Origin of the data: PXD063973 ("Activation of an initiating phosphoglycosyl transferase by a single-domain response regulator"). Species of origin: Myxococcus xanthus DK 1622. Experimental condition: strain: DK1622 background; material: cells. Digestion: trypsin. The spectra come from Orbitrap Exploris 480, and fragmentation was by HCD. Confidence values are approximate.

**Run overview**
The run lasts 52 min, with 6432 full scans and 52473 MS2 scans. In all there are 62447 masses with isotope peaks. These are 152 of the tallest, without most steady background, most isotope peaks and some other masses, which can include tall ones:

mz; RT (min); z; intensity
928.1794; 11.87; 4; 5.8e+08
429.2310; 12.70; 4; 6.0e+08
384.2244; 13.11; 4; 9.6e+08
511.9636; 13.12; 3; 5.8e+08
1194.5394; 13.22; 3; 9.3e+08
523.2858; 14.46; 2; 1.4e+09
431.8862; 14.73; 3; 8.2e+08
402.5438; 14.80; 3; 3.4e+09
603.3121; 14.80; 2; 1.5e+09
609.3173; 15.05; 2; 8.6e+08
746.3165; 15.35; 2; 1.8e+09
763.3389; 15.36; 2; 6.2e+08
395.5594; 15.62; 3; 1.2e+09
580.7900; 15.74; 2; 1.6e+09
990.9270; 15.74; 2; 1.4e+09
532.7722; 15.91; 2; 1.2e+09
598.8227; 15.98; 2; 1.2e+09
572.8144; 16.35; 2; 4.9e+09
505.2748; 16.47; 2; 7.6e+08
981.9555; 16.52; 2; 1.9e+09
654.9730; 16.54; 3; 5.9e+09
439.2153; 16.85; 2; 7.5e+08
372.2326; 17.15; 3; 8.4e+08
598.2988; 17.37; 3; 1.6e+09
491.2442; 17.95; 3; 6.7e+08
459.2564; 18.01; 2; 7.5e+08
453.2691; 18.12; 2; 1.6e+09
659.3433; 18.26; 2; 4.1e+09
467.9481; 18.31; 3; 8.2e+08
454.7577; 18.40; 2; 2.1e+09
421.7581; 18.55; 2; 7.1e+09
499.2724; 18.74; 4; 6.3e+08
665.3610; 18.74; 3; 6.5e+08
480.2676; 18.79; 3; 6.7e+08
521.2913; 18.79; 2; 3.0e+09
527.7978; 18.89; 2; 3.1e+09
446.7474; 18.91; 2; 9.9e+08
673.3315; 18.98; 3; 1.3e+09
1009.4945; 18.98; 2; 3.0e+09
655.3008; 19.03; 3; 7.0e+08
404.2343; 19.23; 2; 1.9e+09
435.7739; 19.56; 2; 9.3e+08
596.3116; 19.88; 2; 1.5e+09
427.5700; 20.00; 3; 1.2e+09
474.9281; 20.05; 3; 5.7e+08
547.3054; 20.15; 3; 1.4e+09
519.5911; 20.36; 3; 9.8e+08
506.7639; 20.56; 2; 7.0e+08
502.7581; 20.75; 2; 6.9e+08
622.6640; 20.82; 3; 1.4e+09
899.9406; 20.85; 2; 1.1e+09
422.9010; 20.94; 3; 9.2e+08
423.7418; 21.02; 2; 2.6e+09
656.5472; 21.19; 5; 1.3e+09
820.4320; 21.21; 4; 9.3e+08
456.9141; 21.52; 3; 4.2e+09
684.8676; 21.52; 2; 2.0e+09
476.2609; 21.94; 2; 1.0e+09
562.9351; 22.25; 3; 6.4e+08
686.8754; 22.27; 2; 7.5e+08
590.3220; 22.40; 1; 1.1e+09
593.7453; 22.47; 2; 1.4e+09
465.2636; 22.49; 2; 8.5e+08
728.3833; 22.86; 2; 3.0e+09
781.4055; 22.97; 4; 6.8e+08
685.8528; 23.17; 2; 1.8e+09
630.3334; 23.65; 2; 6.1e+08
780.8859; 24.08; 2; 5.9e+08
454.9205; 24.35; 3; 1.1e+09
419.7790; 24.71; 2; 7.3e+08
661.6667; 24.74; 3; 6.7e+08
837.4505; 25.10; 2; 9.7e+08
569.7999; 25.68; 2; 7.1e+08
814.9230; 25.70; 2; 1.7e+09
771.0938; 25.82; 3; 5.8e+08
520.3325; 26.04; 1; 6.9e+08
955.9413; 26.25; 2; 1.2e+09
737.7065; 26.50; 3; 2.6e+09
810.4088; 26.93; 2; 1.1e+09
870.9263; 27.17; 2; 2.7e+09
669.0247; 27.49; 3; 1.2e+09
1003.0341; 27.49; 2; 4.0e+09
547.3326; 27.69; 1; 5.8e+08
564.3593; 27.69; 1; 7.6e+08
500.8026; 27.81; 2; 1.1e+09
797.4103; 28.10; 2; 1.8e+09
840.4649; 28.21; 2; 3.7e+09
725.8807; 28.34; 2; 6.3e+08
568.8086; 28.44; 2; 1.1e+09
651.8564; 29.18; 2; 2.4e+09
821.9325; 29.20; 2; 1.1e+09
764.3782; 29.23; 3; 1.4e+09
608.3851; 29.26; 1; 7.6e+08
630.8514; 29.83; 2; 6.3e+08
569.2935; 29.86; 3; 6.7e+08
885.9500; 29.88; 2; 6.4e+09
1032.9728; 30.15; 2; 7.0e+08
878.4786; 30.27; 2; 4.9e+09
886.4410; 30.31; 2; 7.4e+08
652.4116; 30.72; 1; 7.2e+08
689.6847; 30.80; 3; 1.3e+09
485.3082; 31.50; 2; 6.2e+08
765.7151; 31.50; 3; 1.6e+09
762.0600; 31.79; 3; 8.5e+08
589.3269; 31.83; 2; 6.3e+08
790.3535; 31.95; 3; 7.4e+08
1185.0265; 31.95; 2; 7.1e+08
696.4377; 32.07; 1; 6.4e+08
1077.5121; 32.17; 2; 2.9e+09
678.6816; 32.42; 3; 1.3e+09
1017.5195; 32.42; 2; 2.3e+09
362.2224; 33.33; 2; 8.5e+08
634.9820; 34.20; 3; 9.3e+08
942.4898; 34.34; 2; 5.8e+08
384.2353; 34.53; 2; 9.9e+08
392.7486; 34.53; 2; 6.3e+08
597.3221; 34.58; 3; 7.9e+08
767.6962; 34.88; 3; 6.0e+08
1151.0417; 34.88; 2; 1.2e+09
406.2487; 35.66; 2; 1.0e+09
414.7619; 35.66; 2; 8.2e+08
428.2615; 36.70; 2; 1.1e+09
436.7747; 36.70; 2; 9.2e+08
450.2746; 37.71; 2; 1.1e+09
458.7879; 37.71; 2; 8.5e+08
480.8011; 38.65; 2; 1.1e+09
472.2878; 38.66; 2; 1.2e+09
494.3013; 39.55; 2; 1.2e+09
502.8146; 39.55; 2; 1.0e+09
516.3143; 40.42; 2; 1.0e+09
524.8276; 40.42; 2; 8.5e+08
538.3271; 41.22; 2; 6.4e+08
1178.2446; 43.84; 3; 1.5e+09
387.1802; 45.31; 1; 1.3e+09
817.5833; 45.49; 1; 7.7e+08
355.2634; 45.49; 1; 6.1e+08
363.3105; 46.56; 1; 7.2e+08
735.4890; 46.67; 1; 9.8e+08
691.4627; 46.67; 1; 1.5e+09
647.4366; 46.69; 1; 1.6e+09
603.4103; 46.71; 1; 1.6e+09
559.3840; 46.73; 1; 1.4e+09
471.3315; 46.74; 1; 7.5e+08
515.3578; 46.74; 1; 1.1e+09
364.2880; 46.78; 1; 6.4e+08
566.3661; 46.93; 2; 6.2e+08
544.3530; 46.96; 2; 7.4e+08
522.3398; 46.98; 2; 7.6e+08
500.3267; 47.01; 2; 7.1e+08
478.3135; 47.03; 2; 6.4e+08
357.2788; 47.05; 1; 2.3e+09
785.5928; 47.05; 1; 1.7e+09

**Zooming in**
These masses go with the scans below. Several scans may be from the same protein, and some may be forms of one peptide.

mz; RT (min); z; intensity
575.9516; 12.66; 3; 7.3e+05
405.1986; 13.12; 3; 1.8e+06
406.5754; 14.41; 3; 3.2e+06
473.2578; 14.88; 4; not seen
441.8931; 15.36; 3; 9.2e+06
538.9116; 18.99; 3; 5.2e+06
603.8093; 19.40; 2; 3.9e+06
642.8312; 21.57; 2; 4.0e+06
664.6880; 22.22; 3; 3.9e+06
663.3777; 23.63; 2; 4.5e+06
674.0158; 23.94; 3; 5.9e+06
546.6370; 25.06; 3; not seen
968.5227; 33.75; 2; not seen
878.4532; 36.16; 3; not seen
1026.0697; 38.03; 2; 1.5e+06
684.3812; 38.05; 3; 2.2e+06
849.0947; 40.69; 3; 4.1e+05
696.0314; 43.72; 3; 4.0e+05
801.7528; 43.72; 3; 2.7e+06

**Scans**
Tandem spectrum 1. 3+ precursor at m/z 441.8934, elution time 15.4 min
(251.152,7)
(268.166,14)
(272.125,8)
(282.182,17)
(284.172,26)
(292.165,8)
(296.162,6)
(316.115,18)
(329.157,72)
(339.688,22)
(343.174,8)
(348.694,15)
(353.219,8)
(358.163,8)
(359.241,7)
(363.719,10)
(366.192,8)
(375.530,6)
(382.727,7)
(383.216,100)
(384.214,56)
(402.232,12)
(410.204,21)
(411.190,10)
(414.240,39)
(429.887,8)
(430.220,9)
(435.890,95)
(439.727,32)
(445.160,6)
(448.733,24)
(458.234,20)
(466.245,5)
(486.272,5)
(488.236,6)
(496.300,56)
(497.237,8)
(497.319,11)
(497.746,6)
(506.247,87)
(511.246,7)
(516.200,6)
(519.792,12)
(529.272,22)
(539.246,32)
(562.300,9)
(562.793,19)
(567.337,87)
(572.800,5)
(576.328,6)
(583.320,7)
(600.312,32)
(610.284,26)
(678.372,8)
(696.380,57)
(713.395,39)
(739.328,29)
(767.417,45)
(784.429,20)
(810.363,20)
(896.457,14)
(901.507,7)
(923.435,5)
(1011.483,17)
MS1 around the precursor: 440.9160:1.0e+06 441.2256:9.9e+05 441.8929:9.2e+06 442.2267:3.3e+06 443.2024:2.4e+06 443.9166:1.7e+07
Ranking:
  QAIDEAEALHAR (99%)
Protein: Non-ribosomal peptide synthase MxcG (MXAN_3643, Q1D693)
Fragment assignments: 383.216 = y3, 435.890 = precursor-H2O 3+, 506.247 = y9 2+, 567.337 = y5, 696.380 = y6, 496.300 = y4, 384.214 = y7 2+, 767.417 = y7, 439.727 = y8-H2O 2+, 539.246 = b5-H2O, 739.328 = b7-H2O, 610.284 = b6-H2O, 284.172 = y5 2+, 448.733 = y8 2+, 339.688 = y6-H2O 2+, 410.204 = b4-H2O, 810.363 = b8-H2O, 562.793 = y10 2+, 316.115 = int DEA, 1011.483 = y9, 348.694 = y6 2+, 896.457 = y8, 411.190 = b4-NH3, 678.372 = y6-H2O, 358.163 = int IDE, 366.192 = y3-NH3, 272.125 = int AEA, 497.237 = y9-H2O 2+, 251.152 = int LH, 375.530 = y10 3+, 445.160 = int DEAE, 296.162 = b3-NH3

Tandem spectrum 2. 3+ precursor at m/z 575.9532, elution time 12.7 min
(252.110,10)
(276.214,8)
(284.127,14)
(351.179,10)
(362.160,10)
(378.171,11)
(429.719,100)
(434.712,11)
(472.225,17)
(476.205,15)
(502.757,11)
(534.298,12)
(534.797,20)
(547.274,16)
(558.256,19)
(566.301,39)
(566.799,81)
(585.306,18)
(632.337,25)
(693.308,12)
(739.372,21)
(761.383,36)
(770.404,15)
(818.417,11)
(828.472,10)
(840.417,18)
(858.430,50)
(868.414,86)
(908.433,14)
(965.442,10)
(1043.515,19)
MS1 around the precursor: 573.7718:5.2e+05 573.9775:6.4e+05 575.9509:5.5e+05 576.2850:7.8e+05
Ranking: unknown

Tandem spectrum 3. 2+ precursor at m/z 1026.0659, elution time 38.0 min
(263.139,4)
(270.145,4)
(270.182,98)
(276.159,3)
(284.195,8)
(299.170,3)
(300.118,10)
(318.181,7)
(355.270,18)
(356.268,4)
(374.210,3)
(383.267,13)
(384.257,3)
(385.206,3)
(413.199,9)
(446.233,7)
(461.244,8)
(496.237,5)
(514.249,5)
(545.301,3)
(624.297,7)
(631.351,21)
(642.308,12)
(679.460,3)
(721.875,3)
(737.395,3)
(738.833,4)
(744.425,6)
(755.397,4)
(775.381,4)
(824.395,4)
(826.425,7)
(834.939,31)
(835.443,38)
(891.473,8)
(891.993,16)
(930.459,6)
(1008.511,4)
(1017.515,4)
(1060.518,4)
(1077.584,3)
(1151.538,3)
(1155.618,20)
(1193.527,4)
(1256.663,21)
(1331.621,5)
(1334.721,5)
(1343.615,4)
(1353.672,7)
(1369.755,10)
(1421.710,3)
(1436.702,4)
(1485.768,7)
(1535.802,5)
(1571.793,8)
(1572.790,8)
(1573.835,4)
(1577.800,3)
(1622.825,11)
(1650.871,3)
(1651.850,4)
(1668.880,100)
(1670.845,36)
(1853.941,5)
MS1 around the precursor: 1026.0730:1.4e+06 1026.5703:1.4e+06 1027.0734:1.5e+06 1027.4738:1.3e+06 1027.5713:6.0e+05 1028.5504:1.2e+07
Ranking:
  VVALPSDLTQPWLGLSQAR (99%)
Protein: Non-ribosomal peptide synthase MxcG (MXAN_3643, Q1D693)
Fragment assignments: 1668.880 = y15, 270.182 = b3, 835.443 = y15 2+ M+1, 834.939 = y15 2+, 631.351 = y6, 1256.663 = y11, 1155.618 = y10, 355.270 = a4, 383.267 = b4, 642.308 = int PSDLTQ, 1369.755 = y12, 300.118 = int PSD, 413.199 = int LPSD, 891.473 = y16 2+, 461.244 = y4, 1572.790 = y14 M+1, 284.195 = int VAL, 1571.793 = y14, 826.425 = y15-NH3 2+, 744.425 = y7, 514.249 = int PSDLT, 1651.850 = y15-NH3, 1573.835 = b15-NH3, 1650.871 = y15-H2O, 374.210 = y3
Apparently also in the isolation window: VAFISGGSSGINLGIAESFVK, 2+, precursor 1027.05. Ions: 318.181 = b3, 1077.584 = y10, 1334.721 = y13, 1535.802 = y16, 1622.825 = y17

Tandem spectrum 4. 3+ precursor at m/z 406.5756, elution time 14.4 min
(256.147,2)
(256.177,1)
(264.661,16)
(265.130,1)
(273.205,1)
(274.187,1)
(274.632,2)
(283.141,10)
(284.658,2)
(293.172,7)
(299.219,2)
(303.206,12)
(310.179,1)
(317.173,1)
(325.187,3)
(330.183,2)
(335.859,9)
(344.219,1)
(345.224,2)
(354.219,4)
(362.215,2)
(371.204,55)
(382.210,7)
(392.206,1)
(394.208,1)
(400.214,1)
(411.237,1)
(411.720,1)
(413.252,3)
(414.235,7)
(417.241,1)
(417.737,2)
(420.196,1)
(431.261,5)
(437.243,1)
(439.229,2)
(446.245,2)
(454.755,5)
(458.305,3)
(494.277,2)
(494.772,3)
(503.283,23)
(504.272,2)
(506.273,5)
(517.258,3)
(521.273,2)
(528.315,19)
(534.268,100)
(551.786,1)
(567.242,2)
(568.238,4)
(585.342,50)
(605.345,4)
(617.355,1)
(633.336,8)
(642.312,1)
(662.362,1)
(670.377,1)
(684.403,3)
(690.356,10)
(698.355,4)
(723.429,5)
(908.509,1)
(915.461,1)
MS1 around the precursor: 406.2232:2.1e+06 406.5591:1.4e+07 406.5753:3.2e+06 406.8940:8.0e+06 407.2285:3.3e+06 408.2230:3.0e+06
Ranking:
  IVPGQHQLAVR (90%)
Protein: Dihydrolipoamide acetyltransferase (MXAN_1924, Q1DB05)
Fragment assignments: 503.283 = y9 2+, 335.859 = y9 3+, 454.755 = y8 2+, 723.429 = y6, 494.772 = y9-NH3 2+, 458.305 = y4, 345.224 = y3, 446.245 = y8-NH3 2+, 417.737 = y7-NH3 2+, 362.215 = y6 2+, 908.509 = y8, 274.187 = y2, 437.243 = b8 2+
Apparently also in the isolation window: RVDYVGPQVGK, 3+, precursor 406.56. Ions: 256.177 = b2, 371.204 = b3, 431.261 = y4, 528.315 = y5, 534.268 = b4, 633.336 = b5, 684.403 = y7, 690.356 = b6

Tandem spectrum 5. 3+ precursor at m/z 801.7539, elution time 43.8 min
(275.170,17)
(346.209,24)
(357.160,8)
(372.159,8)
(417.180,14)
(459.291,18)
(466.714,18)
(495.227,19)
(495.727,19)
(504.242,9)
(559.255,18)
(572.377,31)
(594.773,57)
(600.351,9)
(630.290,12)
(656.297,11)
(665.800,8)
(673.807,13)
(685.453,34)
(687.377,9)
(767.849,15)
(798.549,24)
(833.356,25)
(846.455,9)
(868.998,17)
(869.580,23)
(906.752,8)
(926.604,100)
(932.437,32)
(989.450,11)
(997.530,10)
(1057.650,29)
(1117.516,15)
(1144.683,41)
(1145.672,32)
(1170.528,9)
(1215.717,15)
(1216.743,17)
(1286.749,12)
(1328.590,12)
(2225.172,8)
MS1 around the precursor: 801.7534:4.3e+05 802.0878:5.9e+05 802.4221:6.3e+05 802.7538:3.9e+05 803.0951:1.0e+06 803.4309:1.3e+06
Ranking:
  EALAGSPYAEQASANVEKLLALAS (60%)
Protein: DNA 3'-5' helicase (MXAN_2617, Q1D937), if the peptide is right
Fragment assignments: 1215.717 = y12, 1117.516 = b11, 1328.590 = b14-H2O, 1286.749 = y13, 989.450 = b10, 1170.528 = b12-H2O

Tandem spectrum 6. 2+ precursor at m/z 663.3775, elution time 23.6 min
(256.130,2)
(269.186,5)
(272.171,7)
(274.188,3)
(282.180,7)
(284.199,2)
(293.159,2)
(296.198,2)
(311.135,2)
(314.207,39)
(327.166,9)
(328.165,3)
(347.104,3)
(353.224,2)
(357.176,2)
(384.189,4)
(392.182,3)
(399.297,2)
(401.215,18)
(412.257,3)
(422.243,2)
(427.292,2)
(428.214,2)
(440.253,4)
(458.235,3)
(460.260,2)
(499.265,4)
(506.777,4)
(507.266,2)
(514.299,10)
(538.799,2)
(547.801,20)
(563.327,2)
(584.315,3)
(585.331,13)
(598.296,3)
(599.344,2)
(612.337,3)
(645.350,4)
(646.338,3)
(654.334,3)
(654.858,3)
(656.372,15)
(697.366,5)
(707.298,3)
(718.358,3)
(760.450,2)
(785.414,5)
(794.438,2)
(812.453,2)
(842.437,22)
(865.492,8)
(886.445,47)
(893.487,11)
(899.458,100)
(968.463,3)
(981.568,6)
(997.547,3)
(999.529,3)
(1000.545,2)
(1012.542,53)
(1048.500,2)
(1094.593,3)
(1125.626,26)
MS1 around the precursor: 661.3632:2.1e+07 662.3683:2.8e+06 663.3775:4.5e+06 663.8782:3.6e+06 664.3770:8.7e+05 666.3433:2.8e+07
Ranking:
  TVIIGGEAALPER (99%)
Protein: Non-ribosomal peptide synthase MxcG (MXAN_3643, Q1D693)
Fragment assignments: 899.458 = y9, 1012.542 = y10, 314.207 = b3, 1125.626 = y11, 842.437 = y8, 401.215 = y3, 656.372 = y6, 585.331 = y5, 514.299 = y4, 282.180 = int ALP, 785.414 = y7, 506.777 = y10 2+, 384.189 = y3-NH3, 654.858 = precursor-NH3 2+, 399.297 = a4, 812.453 = b9, 357.176 = int IGGE, 427.292 = b4, 794.438 = b9-H2O, 284.199 = int IIG, 296.198 = b3-H2O

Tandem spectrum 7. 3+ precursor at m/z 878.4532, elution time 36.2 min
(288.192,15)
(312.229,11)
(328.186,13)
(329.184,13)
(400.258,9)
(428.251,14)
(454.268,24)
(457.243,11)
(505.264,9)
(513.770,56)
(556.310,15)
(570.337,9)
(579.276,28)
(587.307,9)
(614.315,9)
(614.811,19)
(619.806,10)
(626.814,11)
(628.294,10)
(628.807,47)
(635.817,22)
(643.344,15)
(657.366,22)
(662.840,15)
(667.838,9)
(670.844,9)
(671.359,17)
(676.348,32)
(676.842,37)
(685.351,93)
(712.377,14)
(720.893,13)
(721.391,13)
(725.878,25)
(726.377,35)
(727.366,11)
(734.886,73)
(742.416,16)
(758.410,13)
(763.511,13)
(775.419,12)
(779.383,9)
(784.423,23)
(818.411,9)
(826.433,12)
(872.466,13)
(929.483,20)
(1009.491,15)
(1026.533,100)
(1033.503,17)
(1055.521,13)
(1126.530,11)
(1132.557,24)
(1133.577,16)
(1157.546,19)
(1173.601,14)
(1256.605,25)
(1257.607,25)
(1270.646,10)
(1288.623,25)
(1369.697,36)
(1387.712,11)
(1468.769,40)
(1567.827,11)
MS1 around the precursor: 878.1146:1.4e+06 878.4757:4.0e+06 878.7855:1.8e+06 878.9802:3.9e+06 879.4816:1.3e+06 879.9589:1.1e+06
Ranking:
  AGSLVGFDASGAVLVDFPGNTSGPVAAR picked at isotope +1 (99%)
Protein: DUF6484 domain-containing protein (MXAN_0284, Q1DFK9)
Fragment assignments: 1026.533 = y11, 685.351 = y14-H2O 2+, 513.770 = y11 2+, 1369.697 = y14-H2O, 1288.623 = y13, 1132.557 = b13, 635.817 = y13-H2O 2+, 657.366 = y7, 929.483 = y10, 1033.503 = b12, 1009.491 = y11-NH3, 428.251 = b5, 1173.601 = y12, 329.184 = b4, 328.186 = int LVD, 872.466 = y9, 758.410 = y8, 312.229 = int VLV, 1387.712 = y14, 818.411 = b9, 570.337 = y6, 400.258 = a5, 587.307 = y12 2+, 505.264 = y11-NH3 2+

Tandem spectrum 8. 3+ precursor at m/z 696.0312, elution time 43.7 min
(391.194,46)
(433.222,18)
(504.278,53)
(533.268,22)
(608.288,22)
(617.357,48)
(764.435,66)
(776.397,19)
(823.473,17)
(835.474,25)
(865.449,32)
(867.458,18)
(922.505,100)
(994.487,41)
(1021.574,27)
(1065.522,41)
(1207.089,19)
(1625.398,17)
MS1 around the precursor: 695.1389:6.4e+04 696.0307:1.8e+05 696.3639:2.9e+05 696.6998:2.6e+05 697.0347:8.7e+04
Ranking:
  EPAPQTGLAEAVSAFLLESR (90%)
Protein: S-adenosyl-L-methionine: L-methionine S-methyltransferase (MXAN_1123, Q1DD90)
Fragment assignments: 922.505 = y8, 764.435 = y6, 504.278 = y4, 617.357 = y5, 391.194 = y3, 994.487 = b10, 1065.522 = b11, 865.449 = b9, 1021.574 = y9, 835.474 = y7, 776.397 = b8-H2O

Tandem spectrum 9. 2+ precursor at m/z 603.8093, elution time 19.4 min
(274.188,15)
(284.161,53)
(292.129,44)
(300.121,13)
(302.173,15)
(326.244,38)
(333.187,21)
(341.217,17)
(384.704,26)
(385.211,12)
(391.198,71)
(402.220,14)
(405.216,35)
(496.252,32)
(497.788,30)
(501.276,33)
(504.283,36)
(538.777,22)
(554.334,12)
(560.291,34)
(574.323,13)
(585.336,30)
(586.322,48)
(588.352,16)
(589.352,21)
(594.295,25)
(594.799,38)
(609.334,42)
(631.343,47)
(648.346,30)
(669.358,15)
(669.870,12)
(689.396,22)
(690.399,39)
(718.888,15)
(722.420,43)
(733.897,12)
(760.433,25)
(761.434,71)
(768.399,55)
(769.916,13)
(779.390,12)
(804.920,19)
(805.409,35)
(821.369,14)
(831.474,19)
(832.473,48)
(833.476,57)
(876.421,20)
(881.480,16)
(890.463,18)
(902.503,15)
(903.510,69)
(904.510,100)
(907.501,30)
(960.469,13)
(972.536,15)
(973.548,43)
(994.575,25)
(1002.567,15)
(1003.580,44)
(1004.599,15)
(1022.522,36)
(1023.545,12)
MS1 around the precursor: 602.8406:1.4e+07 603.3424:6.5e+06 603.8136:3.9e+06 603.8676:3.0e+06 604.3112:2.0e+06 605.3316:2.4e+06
Ranking:
  SPDGQLLYSAR (99%)
Protein: S-adenosyl-L-methionine: L-methionine S-methyltransferase (MXAN_1123, Q1DD90)
Fragment assignments: 832.473 = y7-H2O, 722.420 = y6, 609.334 = y5, 594.799 = precursor-H2O 2+, 1022.522 = y9, 560.291 = y10 2+, 496.252 = y4, 907.501 = y8, 333.187 = y3, 890.463 = y8-NH3, 300.121 = b3
Apparently also in the isolation window: VILLHGPVGSSK, 2+, precursor 603.86. Ions: 326.244 = b3, 574.323 = y6, 631.343 = y7, 768.399 = y8, 881.480 = y9

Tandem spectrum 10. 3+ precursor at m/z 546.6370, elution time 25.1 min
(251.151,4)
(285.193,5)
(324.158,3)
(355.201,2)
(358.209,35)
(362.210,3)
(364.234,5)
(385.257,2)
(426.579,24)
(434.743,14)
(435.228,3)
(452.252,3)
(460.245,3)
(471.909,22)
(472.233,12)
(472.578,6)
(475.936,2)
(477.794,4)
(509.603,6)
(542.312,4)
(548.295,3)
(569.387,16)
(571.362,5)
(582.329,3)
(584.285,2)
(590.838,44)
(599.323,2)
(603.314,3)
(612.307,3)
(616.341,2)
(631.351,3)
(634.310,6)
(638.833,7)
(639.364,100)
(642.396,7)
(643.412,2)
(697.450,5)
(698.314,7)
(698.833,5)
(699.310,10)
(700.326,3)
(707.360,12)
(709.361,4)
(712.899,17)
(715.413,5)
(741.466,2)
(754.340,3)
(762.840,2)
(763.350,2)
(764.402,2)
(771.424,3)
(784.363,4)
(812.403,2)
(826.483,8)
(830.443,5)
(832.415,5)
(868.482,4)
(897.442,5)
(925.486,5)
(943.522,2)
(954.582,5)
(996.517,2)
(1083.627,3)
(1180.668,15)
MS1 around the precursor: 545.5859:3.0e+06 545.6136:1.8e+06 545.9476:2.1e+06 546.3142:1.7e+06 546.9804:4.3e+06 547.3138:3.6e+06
Ranking:
  ADGARPDTLVAVSLPR (90%)
Protein: Non-ribosomal peptide synthase MxcG (MXAN_3643, Q1D693)
Fragment assignments: 642.396 = y6, 571.362 = y5, 897.442 = b9, 784.363 = b8, 741.466 = y7, 996.517 = b10, 385.257 = y3
Apparently also in the isolation window: TLFPPEKEQPALLR, 3+, precursor 546.98. Ions: 362.210 = b3, 826.483 = y7, 954.582 = y8, 1083.627 = y9, 1180.668 = y10

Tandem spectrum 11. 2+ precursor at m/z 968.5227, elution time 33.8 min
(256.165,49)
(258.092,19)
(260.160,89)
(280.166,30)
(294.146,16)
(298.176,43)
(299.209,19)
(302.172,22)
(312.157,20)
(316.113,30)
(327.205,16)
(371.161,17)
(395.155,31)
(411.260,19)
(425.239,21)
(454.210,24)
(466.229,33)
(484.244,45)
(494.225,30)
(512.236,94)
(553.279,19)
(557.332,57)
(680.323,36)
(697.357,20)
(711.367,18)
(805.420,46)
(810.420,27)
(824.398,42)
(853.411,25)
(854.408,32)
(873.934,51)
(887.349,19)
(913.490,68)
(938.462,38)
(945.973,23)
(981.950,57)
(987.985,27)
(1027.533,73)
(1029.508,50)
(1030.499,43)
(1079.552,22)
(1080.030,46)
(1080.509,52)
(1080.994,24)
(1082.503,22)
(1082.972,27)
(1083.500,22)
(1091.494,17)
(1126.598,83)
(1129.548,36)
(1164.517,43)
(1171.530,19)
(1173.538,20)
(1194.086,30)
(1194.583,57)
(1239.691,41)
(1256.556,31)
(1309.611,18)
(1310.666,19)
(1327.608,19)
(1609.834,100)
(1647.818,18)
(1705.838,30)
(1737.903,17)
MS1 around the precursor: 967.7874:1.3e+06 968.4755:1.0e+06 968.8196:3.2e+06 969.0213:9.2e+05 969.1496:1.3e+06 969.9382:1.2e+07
Ranking:
  VVGAPDSAIVNPQDLVWR (90%)
Protein: Non-ribosomal peptide synthase MxcG (MXAN_3643, Q1D693)
Fragment assignments: 1609.834 = y14, 1126.598 = y9, 1027.533 = y8, 913.490 = y7, 256.165 = b3, 805.420 = y14 2+, 484.244 = int PDSAI, 1239.691 = y10, 810.420 = b9, 697.357 = b8, 299.209 = a4, 1737.903 = y16, 327.205 = b4

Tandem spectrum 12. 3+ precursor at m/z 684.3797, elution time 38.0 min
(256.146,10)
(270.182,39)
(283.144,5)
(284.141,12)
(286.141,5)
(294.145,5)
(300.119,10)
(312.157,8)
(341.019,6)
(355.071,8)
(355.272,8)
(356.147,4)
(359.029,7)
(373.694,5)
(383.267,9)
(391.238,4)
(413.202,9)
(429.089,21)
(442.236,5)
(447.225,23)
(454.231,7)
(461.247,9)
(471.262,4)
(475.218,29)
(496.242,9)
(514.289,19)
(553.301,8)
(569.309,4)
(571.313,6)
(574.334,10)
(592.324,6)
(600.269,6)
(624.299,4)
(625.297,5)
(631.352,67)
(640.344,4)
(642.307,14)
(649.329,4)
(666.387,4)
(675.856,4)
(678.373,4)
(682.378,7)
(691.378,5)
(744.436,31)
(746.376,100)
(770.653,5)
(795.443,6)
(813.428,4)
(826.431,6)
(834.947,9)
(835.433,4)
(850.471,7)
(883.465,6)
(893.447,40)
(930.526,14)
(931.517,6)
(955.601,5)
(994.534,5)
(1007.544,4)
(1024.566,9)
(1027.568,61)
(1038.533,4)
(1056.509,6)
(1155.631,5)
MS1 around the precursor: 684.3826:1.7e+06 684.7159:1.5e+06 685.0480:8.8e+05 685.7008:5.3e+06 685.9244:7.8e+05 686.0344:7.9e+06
Same neutral mass as scan 3, in a different charge state and at about the same time. Shared peaks include scan 3's b3, b4, y4, y6, y7, y10 and y15 2+.
Ranking:
  VVALPSDLTQPWLGLSQAR (99%)
Protein: Non-ribosomal peptide synthase MxcG (MXAN_3643, Q1D693)
Fragment assignments: 631.352 = y6, 1027.568 = y9, 270.182 = b3, 744.436 = y7, 514.289 = y9 2+, 642.307 = int PSDLTQ, 930.526 = y8, 574.334 = y5, 300.119 = int PSD, 383.267 = b4, 1024.566 = b10, 461.247 = y4, 413.202 = int LPSD, 834.947 = y15 2+, 355.272 = a4, 682.378 = b7, 826.431 = y15-NH3 2+, 1155.631 = y10, 678.373 = precursor-H2O 3+, 1007.544 = b10-NH3, 569.309 = y10-H2O 2+

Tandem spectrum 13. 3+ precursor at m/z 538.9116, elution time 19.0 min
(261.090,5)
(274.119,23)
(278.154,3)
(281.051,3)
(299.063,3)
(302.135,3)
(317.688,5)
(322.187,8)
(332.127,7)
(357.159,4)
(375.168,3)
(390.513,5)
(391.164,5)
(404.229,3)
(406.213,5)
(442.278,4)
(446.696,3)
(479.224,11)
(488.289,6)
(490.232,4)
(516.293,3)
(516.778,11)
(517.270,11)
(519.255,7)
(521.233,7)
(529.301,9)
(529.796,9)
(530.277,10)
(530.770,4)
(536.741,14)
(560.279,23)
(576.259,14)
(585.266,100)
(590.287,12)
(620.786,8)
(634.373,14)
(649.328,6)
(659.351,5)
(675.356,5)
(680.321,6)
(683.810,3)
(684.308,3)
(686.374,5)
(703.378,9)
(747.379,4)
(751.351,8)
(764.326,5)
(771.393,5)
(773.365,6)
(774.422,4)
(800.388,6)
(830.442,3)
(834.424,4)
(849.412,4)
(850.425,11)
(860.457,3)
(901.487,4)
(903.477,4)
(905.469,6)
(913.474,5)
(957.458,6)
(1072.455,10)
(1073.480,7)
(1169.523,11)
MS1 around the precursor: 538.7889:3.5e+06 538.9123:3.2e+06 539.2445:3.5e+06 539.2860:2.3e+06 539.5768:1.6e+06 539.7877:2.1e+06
Ranking:
  SWTAPN[Deamidated]GEHIDQMK (99%)
Protein: Thymidylate synthase (thyA, Q1CZU4)
Fragment assignments: 585.266 = y10 2+, 274.119 = b2, 576.259 = y10-H2O 2+, 536.741 = y9 2+, 1169.523 = y10, 479.224 = y8 2+, 1072.455 = y9, 620.786 = y11 2+, 521.233 = y4, 957.458 = y8, 771.393 = y6, 406.213 = y3, 357.159 = b3-H2O, 278.154 = y2, 375.168 = b3

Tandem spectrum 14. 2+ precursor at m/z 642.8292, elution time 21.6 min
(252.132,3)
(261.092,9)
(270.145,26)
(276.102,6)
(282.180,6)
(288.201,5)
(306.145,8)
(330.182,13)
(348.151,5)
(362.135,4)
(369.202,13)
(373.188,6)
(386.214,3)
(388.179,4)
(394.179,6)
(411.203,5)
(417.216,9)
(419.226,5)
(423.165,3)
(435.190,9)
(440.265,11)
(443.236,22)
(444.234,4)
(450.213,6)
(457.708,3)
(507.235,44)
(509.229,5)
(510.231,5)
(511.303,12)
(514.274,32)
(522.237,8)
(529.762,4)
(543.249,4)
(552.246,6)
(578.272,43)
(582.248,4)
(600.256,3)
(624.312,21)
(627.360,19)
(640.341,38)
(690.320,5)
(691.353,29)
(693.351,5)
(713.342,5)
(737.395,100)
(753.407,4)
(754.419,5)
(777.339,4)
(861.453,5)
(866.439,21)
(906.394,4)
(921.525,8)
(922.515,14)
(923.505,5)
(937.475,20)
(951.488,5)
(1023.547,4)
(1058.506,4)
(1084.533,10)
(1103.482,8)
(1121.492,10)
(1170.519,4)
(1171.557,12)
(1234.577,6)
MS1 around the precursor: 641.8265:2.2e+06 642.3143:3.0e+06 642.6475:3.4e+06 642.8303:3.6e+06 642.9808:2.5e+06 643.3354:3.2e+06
Ranking:
  ISFAEPEAPAPR (90%)
Protein: S-adenosyl-L-methionine: L-methionine S-methyltransferase (MXAN_1123, Q1DD90)
Fragment assignments: 737.395 = y7, 640.341 = y6, 866.439 = y8, 937.475 = y9, 369.202 = y7 2+, 330.182 = b3-H2O, 1171.557 = y11, 511.303 = y5, 440.265 = y4, 1084.533 = y10, 435.190 = int SFAE, 306.145 = int SFA, 419.226 = b4

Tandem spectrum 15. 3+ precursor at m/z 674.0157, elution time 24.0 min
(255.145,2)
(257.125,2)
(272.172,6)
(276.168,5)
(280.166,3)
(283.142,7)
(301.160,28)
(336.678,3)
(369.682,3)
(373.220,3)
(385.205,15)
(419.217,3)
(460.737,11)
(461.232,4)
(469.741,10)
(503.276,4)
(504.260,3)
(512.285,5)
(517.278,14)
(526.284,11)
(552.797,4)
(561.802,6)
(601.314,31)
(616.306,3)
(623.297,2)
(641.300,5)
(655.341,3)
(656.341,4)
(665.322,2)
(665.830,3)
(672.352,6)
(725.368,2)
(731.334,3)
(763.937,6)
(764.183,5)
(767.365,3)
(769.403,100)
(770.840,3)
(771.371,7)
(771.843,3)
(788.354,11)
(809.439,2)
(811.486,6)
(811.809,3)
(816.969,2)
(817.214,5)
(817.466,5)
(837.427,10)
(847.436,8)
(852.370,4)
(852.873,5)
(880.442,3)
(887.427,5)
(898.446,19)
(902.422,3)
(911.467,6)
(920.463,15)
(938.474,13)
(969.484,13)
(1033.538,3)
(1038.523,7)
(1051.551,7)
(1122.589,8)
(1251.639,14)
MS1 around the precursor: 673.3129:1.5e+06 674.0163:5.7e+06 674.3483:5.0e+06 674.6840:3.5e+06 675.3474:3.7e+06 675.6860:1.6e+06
Ranking:
  FTHGPTPVTLAEPAPMTPR (99%)
Protein: Non-ribosomal peptide synthase MxcG (MXAN_3643, Q1D693)
Fragment assignments: 769.403 = y7, 601.314 = y5, 301.160 = y5 2+, 898.446 = y8, 385.205 = y7 2+, 920.463 = b9-H2O, 517.278 = b10-H2O 2+, 1251.639 = b12, 938.474 = b9, 969.484 = y9, 460.737 = b9-H2O 2+, 526.284 = b10 2+, 837.427 = b8, 469.741 = b9 2+, 1122.589 = b11, 1051.551 = b10, 561.802 = b11 2+, 672.352 = y6, 272.172 = y2, 641.300 = b6, 552.797 = b11-H2O 2+, 880.442 = y8-H2O, 1033.538 = b10-H2O, 373.220 = y3, 369.682 = b7 2+, 419.217 = b8 2+, 336.678 = y6 2+, 504.260 = y4, 255.145 = y2-NH3, 623.297 = b6-H2O

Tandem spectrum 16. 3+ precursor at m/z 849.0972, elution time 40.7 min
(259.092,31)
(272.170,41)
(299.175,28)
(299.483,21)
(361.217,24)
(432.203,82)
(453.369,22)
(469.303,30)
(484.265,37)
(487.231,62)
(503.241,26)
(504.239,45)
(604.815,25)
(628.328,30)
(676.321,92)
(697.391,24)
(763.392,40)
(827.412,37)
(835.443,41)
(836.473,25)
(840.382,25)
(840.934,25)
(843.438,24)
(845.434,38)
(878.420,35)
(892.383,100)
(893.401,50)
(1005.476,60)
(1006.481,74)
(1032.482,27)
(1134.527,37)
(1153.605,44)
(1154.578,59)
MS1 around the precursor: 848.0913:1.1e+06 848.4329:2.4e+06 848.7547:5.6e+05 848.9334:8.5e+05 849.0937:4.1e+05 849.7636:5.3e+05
Ranking:
  VAQAESLGAAVASAEALQDFIAC[Carbamidomethyl]PR (90%)
Protein: DNA 3'-5' helicase (MXAN_2617, Q1D937)
Fragment assignments: 432.203 = y3, 1006.481 = y8, 272.170 = y2, 763.392 = y6, 878.420 = y7, 299.175 = b3, 503.241 = y4

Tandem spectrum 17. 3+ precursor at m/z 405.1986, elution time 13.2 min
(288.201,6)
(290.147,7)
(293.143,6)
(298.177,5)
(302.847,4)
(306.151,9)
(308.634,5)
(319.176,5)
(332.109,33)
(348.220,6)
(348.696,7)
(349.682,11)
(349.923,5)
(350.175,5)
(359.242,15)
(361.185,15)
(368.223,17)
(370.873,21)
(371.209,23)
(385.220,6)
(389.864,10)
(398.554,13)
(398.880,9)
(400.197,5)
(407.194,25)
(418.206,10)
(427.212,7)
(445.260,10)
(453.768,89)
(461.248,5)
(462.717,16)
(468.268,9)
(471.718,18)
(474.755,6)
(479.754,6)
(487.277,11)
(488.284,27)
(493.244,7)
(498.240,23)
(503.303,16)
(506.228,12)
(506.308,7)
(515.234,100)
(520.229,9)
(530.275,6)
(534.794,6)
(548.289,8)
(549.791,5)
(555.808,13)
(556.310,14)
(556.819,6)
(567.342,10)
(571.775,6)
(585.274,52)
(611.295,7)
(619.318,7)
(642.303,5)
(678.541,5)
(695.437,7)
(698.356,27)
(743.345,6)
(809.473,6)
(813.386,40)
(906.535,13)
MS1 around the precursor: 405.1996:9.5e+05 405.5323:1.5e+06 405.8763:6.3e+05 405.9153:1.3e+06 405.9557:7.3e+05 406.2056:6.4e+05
Ranking:
  ALSEDLSHADR (99%)
Protein: S-adenosyl-L-methionine: L-methionine S-methyltransferase (MXAN_1123, Q1DD90)
Fragment assignments: 515.234 = y9 2+, 585.274 = y5, 813.386 = y7, 332.109 = int SED, 698.356 = y6, 407.194 = y7 2+, 498.240 = y4, 471.718 = y8 2+, 462.717 = b9 2+, 361.185 = y3, 506.228 = y9-H2O 2+, 349.682 = y6 2+, 418.206 = b8-H2O 2+, 520.229 = b10 2+, 611.295 = b6-H2O, 290.147 = y2, 427.212 = b8 2+, 571.775 = y10 2+, 293.143 = y5 2+

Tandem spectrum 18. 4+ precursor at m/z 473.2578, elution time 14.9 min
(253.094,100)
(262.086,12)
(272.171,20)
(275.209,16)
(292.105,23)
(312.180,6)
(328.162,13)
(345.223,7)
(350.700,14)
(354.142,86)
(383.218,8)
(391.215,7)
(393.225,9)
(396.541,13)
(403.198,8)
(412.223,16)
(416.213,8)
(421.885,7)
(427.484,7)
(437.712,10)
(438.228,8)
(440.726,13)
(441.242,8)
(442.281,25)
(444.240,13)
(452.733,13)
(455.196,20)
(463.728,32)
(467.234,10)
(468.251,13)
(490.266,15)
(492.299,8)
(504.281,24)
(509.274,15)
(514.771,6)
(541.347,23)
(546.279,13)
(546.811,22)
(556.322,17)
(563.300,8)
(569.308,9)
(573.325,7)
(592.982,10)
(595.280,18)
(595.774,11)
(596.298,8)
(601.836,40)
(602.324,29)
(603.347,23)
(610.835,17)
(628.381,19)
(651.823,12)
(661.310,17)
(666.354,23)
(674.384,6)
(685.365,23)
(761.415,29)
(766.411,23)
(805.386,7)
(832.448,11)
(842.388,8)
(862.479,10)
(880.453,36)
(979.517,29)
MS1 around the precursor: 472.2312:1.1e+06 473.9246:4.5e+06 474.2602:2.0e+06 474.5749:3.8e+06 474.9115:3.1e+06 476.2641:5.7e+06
Ranking:
  LAHVHGADLNPHSPVVAR (90%)
Protein: S-adenosyl-L-methionine: L-methionine S-methyltransferase (MXAN_1123, Q1DD90)
Fragment assignments: 880.453 = y17-NH3 2+, 541.347 = y5, 628.381 = y6, 592.982 = y17 3+, 862.479 = y8, 569.308 = y16 3+, 563.300 = b11 2+, 383.218 = y7 2+, 345.223 = y3, 514.771 = b10 2+
Apparently also in the isolation window: AQQIVNYVNDKK, 3+, precursor 473.92. Ions: 275.209 = y2, 328.162 = b3, 504.281 = y4, 603.347 = y5, 766.411 = y6

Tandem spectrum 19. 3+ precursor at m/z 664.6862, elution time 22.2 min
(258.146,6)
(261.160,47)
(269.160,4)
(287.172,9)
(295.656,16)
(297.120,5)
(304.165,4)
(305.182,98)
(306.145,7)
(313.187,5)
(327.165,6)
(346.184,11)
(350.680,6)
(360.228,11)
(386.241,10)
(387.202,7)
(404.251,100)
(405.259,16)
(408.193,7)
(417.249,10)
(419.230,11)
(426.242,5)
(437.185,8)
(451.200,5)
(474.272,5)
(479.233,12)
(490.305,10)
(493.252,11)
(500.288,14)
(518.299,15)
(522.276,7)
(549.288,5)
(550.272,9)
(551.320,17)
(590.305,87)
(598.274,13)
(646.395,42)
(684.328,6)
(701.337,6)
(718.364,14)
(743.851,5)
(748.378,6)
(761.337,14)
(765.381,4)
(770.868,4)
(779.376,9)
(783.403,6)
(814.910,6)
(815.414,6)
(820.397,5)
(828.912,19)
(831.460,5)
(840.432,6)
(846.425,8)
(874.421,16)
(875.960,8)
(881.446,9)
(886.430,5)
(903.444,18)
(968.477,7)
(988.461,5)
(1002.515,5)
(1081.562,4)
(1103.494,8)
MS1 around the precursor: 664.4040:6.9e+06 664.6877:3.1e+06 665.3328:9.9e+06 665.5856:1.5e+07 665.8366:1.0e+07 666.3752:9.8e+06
Ranking:
  IQAALASQQLSPEHLTER (90%)
Protein: Non-ribosomal peptide synthase MxcG (MXAN_3643, Q1D693)
Fragment assignments: 551.320 = b6-NH3, 500.288 = y4-H2O, 881.446 = y7, 875.960 = y16 2+, 968.477 = y8, 387.202 = y3-H2O, 748.378 = y13 2+, 840.432 = y15 2+, 313.187 = b3, 304.165 = y2, 1081.562 = y9

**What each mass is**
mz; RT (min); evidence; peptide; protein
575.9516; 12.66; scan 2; unknown; -
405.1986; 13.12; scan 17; ALSEDLSHADR; S-adenosyl-L-methionine: L-methionine S-methyltransferase (Q1DD90)
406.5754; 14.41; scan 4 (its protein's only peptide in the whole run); IVPGQHQLAVR; Dihydrolipoamide acetyltransferase (Q1DB05) (rests on one peptide)
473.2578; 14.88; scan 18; LAHVHGADLNPHSPVVAR; S-adenosyl-L-methionine: L-methionine S-methyltransferase (Q1DD90)
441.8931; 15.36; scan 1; QAIDEAEALHAR; Non-ribosomal peptide synthase MxcG (Q1D693)
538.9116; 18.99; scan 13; SWTAPN[Deamidated]GEHIDQMK; thyA
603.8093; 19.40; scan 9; SPDGQLLYSAR; S-adenosyl-L-methionine: L-methionine S-methyltransferase (Q1DD90)
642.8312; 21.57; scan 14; ISFAEPEAPAPR; S-adenosyl-L-methionine: L-methionine S-methyltransferase (Q1DD90)
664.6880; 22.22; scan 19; IQAALASQQLSPEHLTER; Non-ribosomal peptide synthase MxcG (Q1D693)
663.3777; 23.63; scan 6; TVIIGGEAALPER; Non-ribosomal peptide synthase MxcG (Q1D693)
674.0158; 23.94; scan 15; FTHGPTPVTLAEPAPMTPR; Non-ribosomal peptide synthase MxcG (Q1D693)
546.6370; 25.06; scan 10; ADGARPDTLVAVSLPR; Non-ribosomal peptide synthase MxcG (Q1D693)
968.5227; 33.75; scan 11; VVGAPDSAIVNPQDLVWR; Non-ribosomal peptide synthase MxcG (Q1D693)
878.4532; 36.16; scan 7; AGSLVGFDASGAVLVDFPGNTSGPVAAR picked at isotope +1; DUF6484 domain-containing protein (Q1DFK9)
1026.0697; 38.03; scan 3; VVALPSDLTQPWLGLSQAR; Non-ribosomal peptide synthase MxcG (Q1D693)
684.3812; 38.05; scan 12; VVALPSDLTQPWLGLSQAR; Non-ribosomal peptide synthase MxcG (Q1D693)
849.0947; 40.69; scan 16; VAQAESLGAAVASAEALQDFIAC[Carbamidomethyl]PR; DNA 3'-5' helicase (Q1D937)
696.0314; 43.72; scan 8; EPAPQTGLAEAVSAFLLESR; S-adenosyl-L-methionine: L-methionine S-methyltransferase (Q1DD90)
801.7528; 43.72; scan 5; EALAGSPYAEQASANVEKLLALAS (uncertain); DNA 3'-5' helicase (Q1D937), if the peptide is right

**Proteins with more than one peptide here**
- Scans 1, 3, 6, 10, 11, 12, 15 and 19: 7 peptides of Non-ribosomal peptide synthase MxcG (MXAN_3643, Q1D693). These scans cover residues 62-73, 210-228, 502-517, 720-732, 1126-1162 and 1274-1291 of its 1454 residues.
- Scans 8, 9, 14, 17 and 18: 5 peptides of S-adenosyl-L-methionine: L-methionine S-methyltransferase (MXAN_1123, Q1DD90). These scans cover residues 17-27, 122-139, 604-615, 678-697 and 901-911 of its 1031 residues.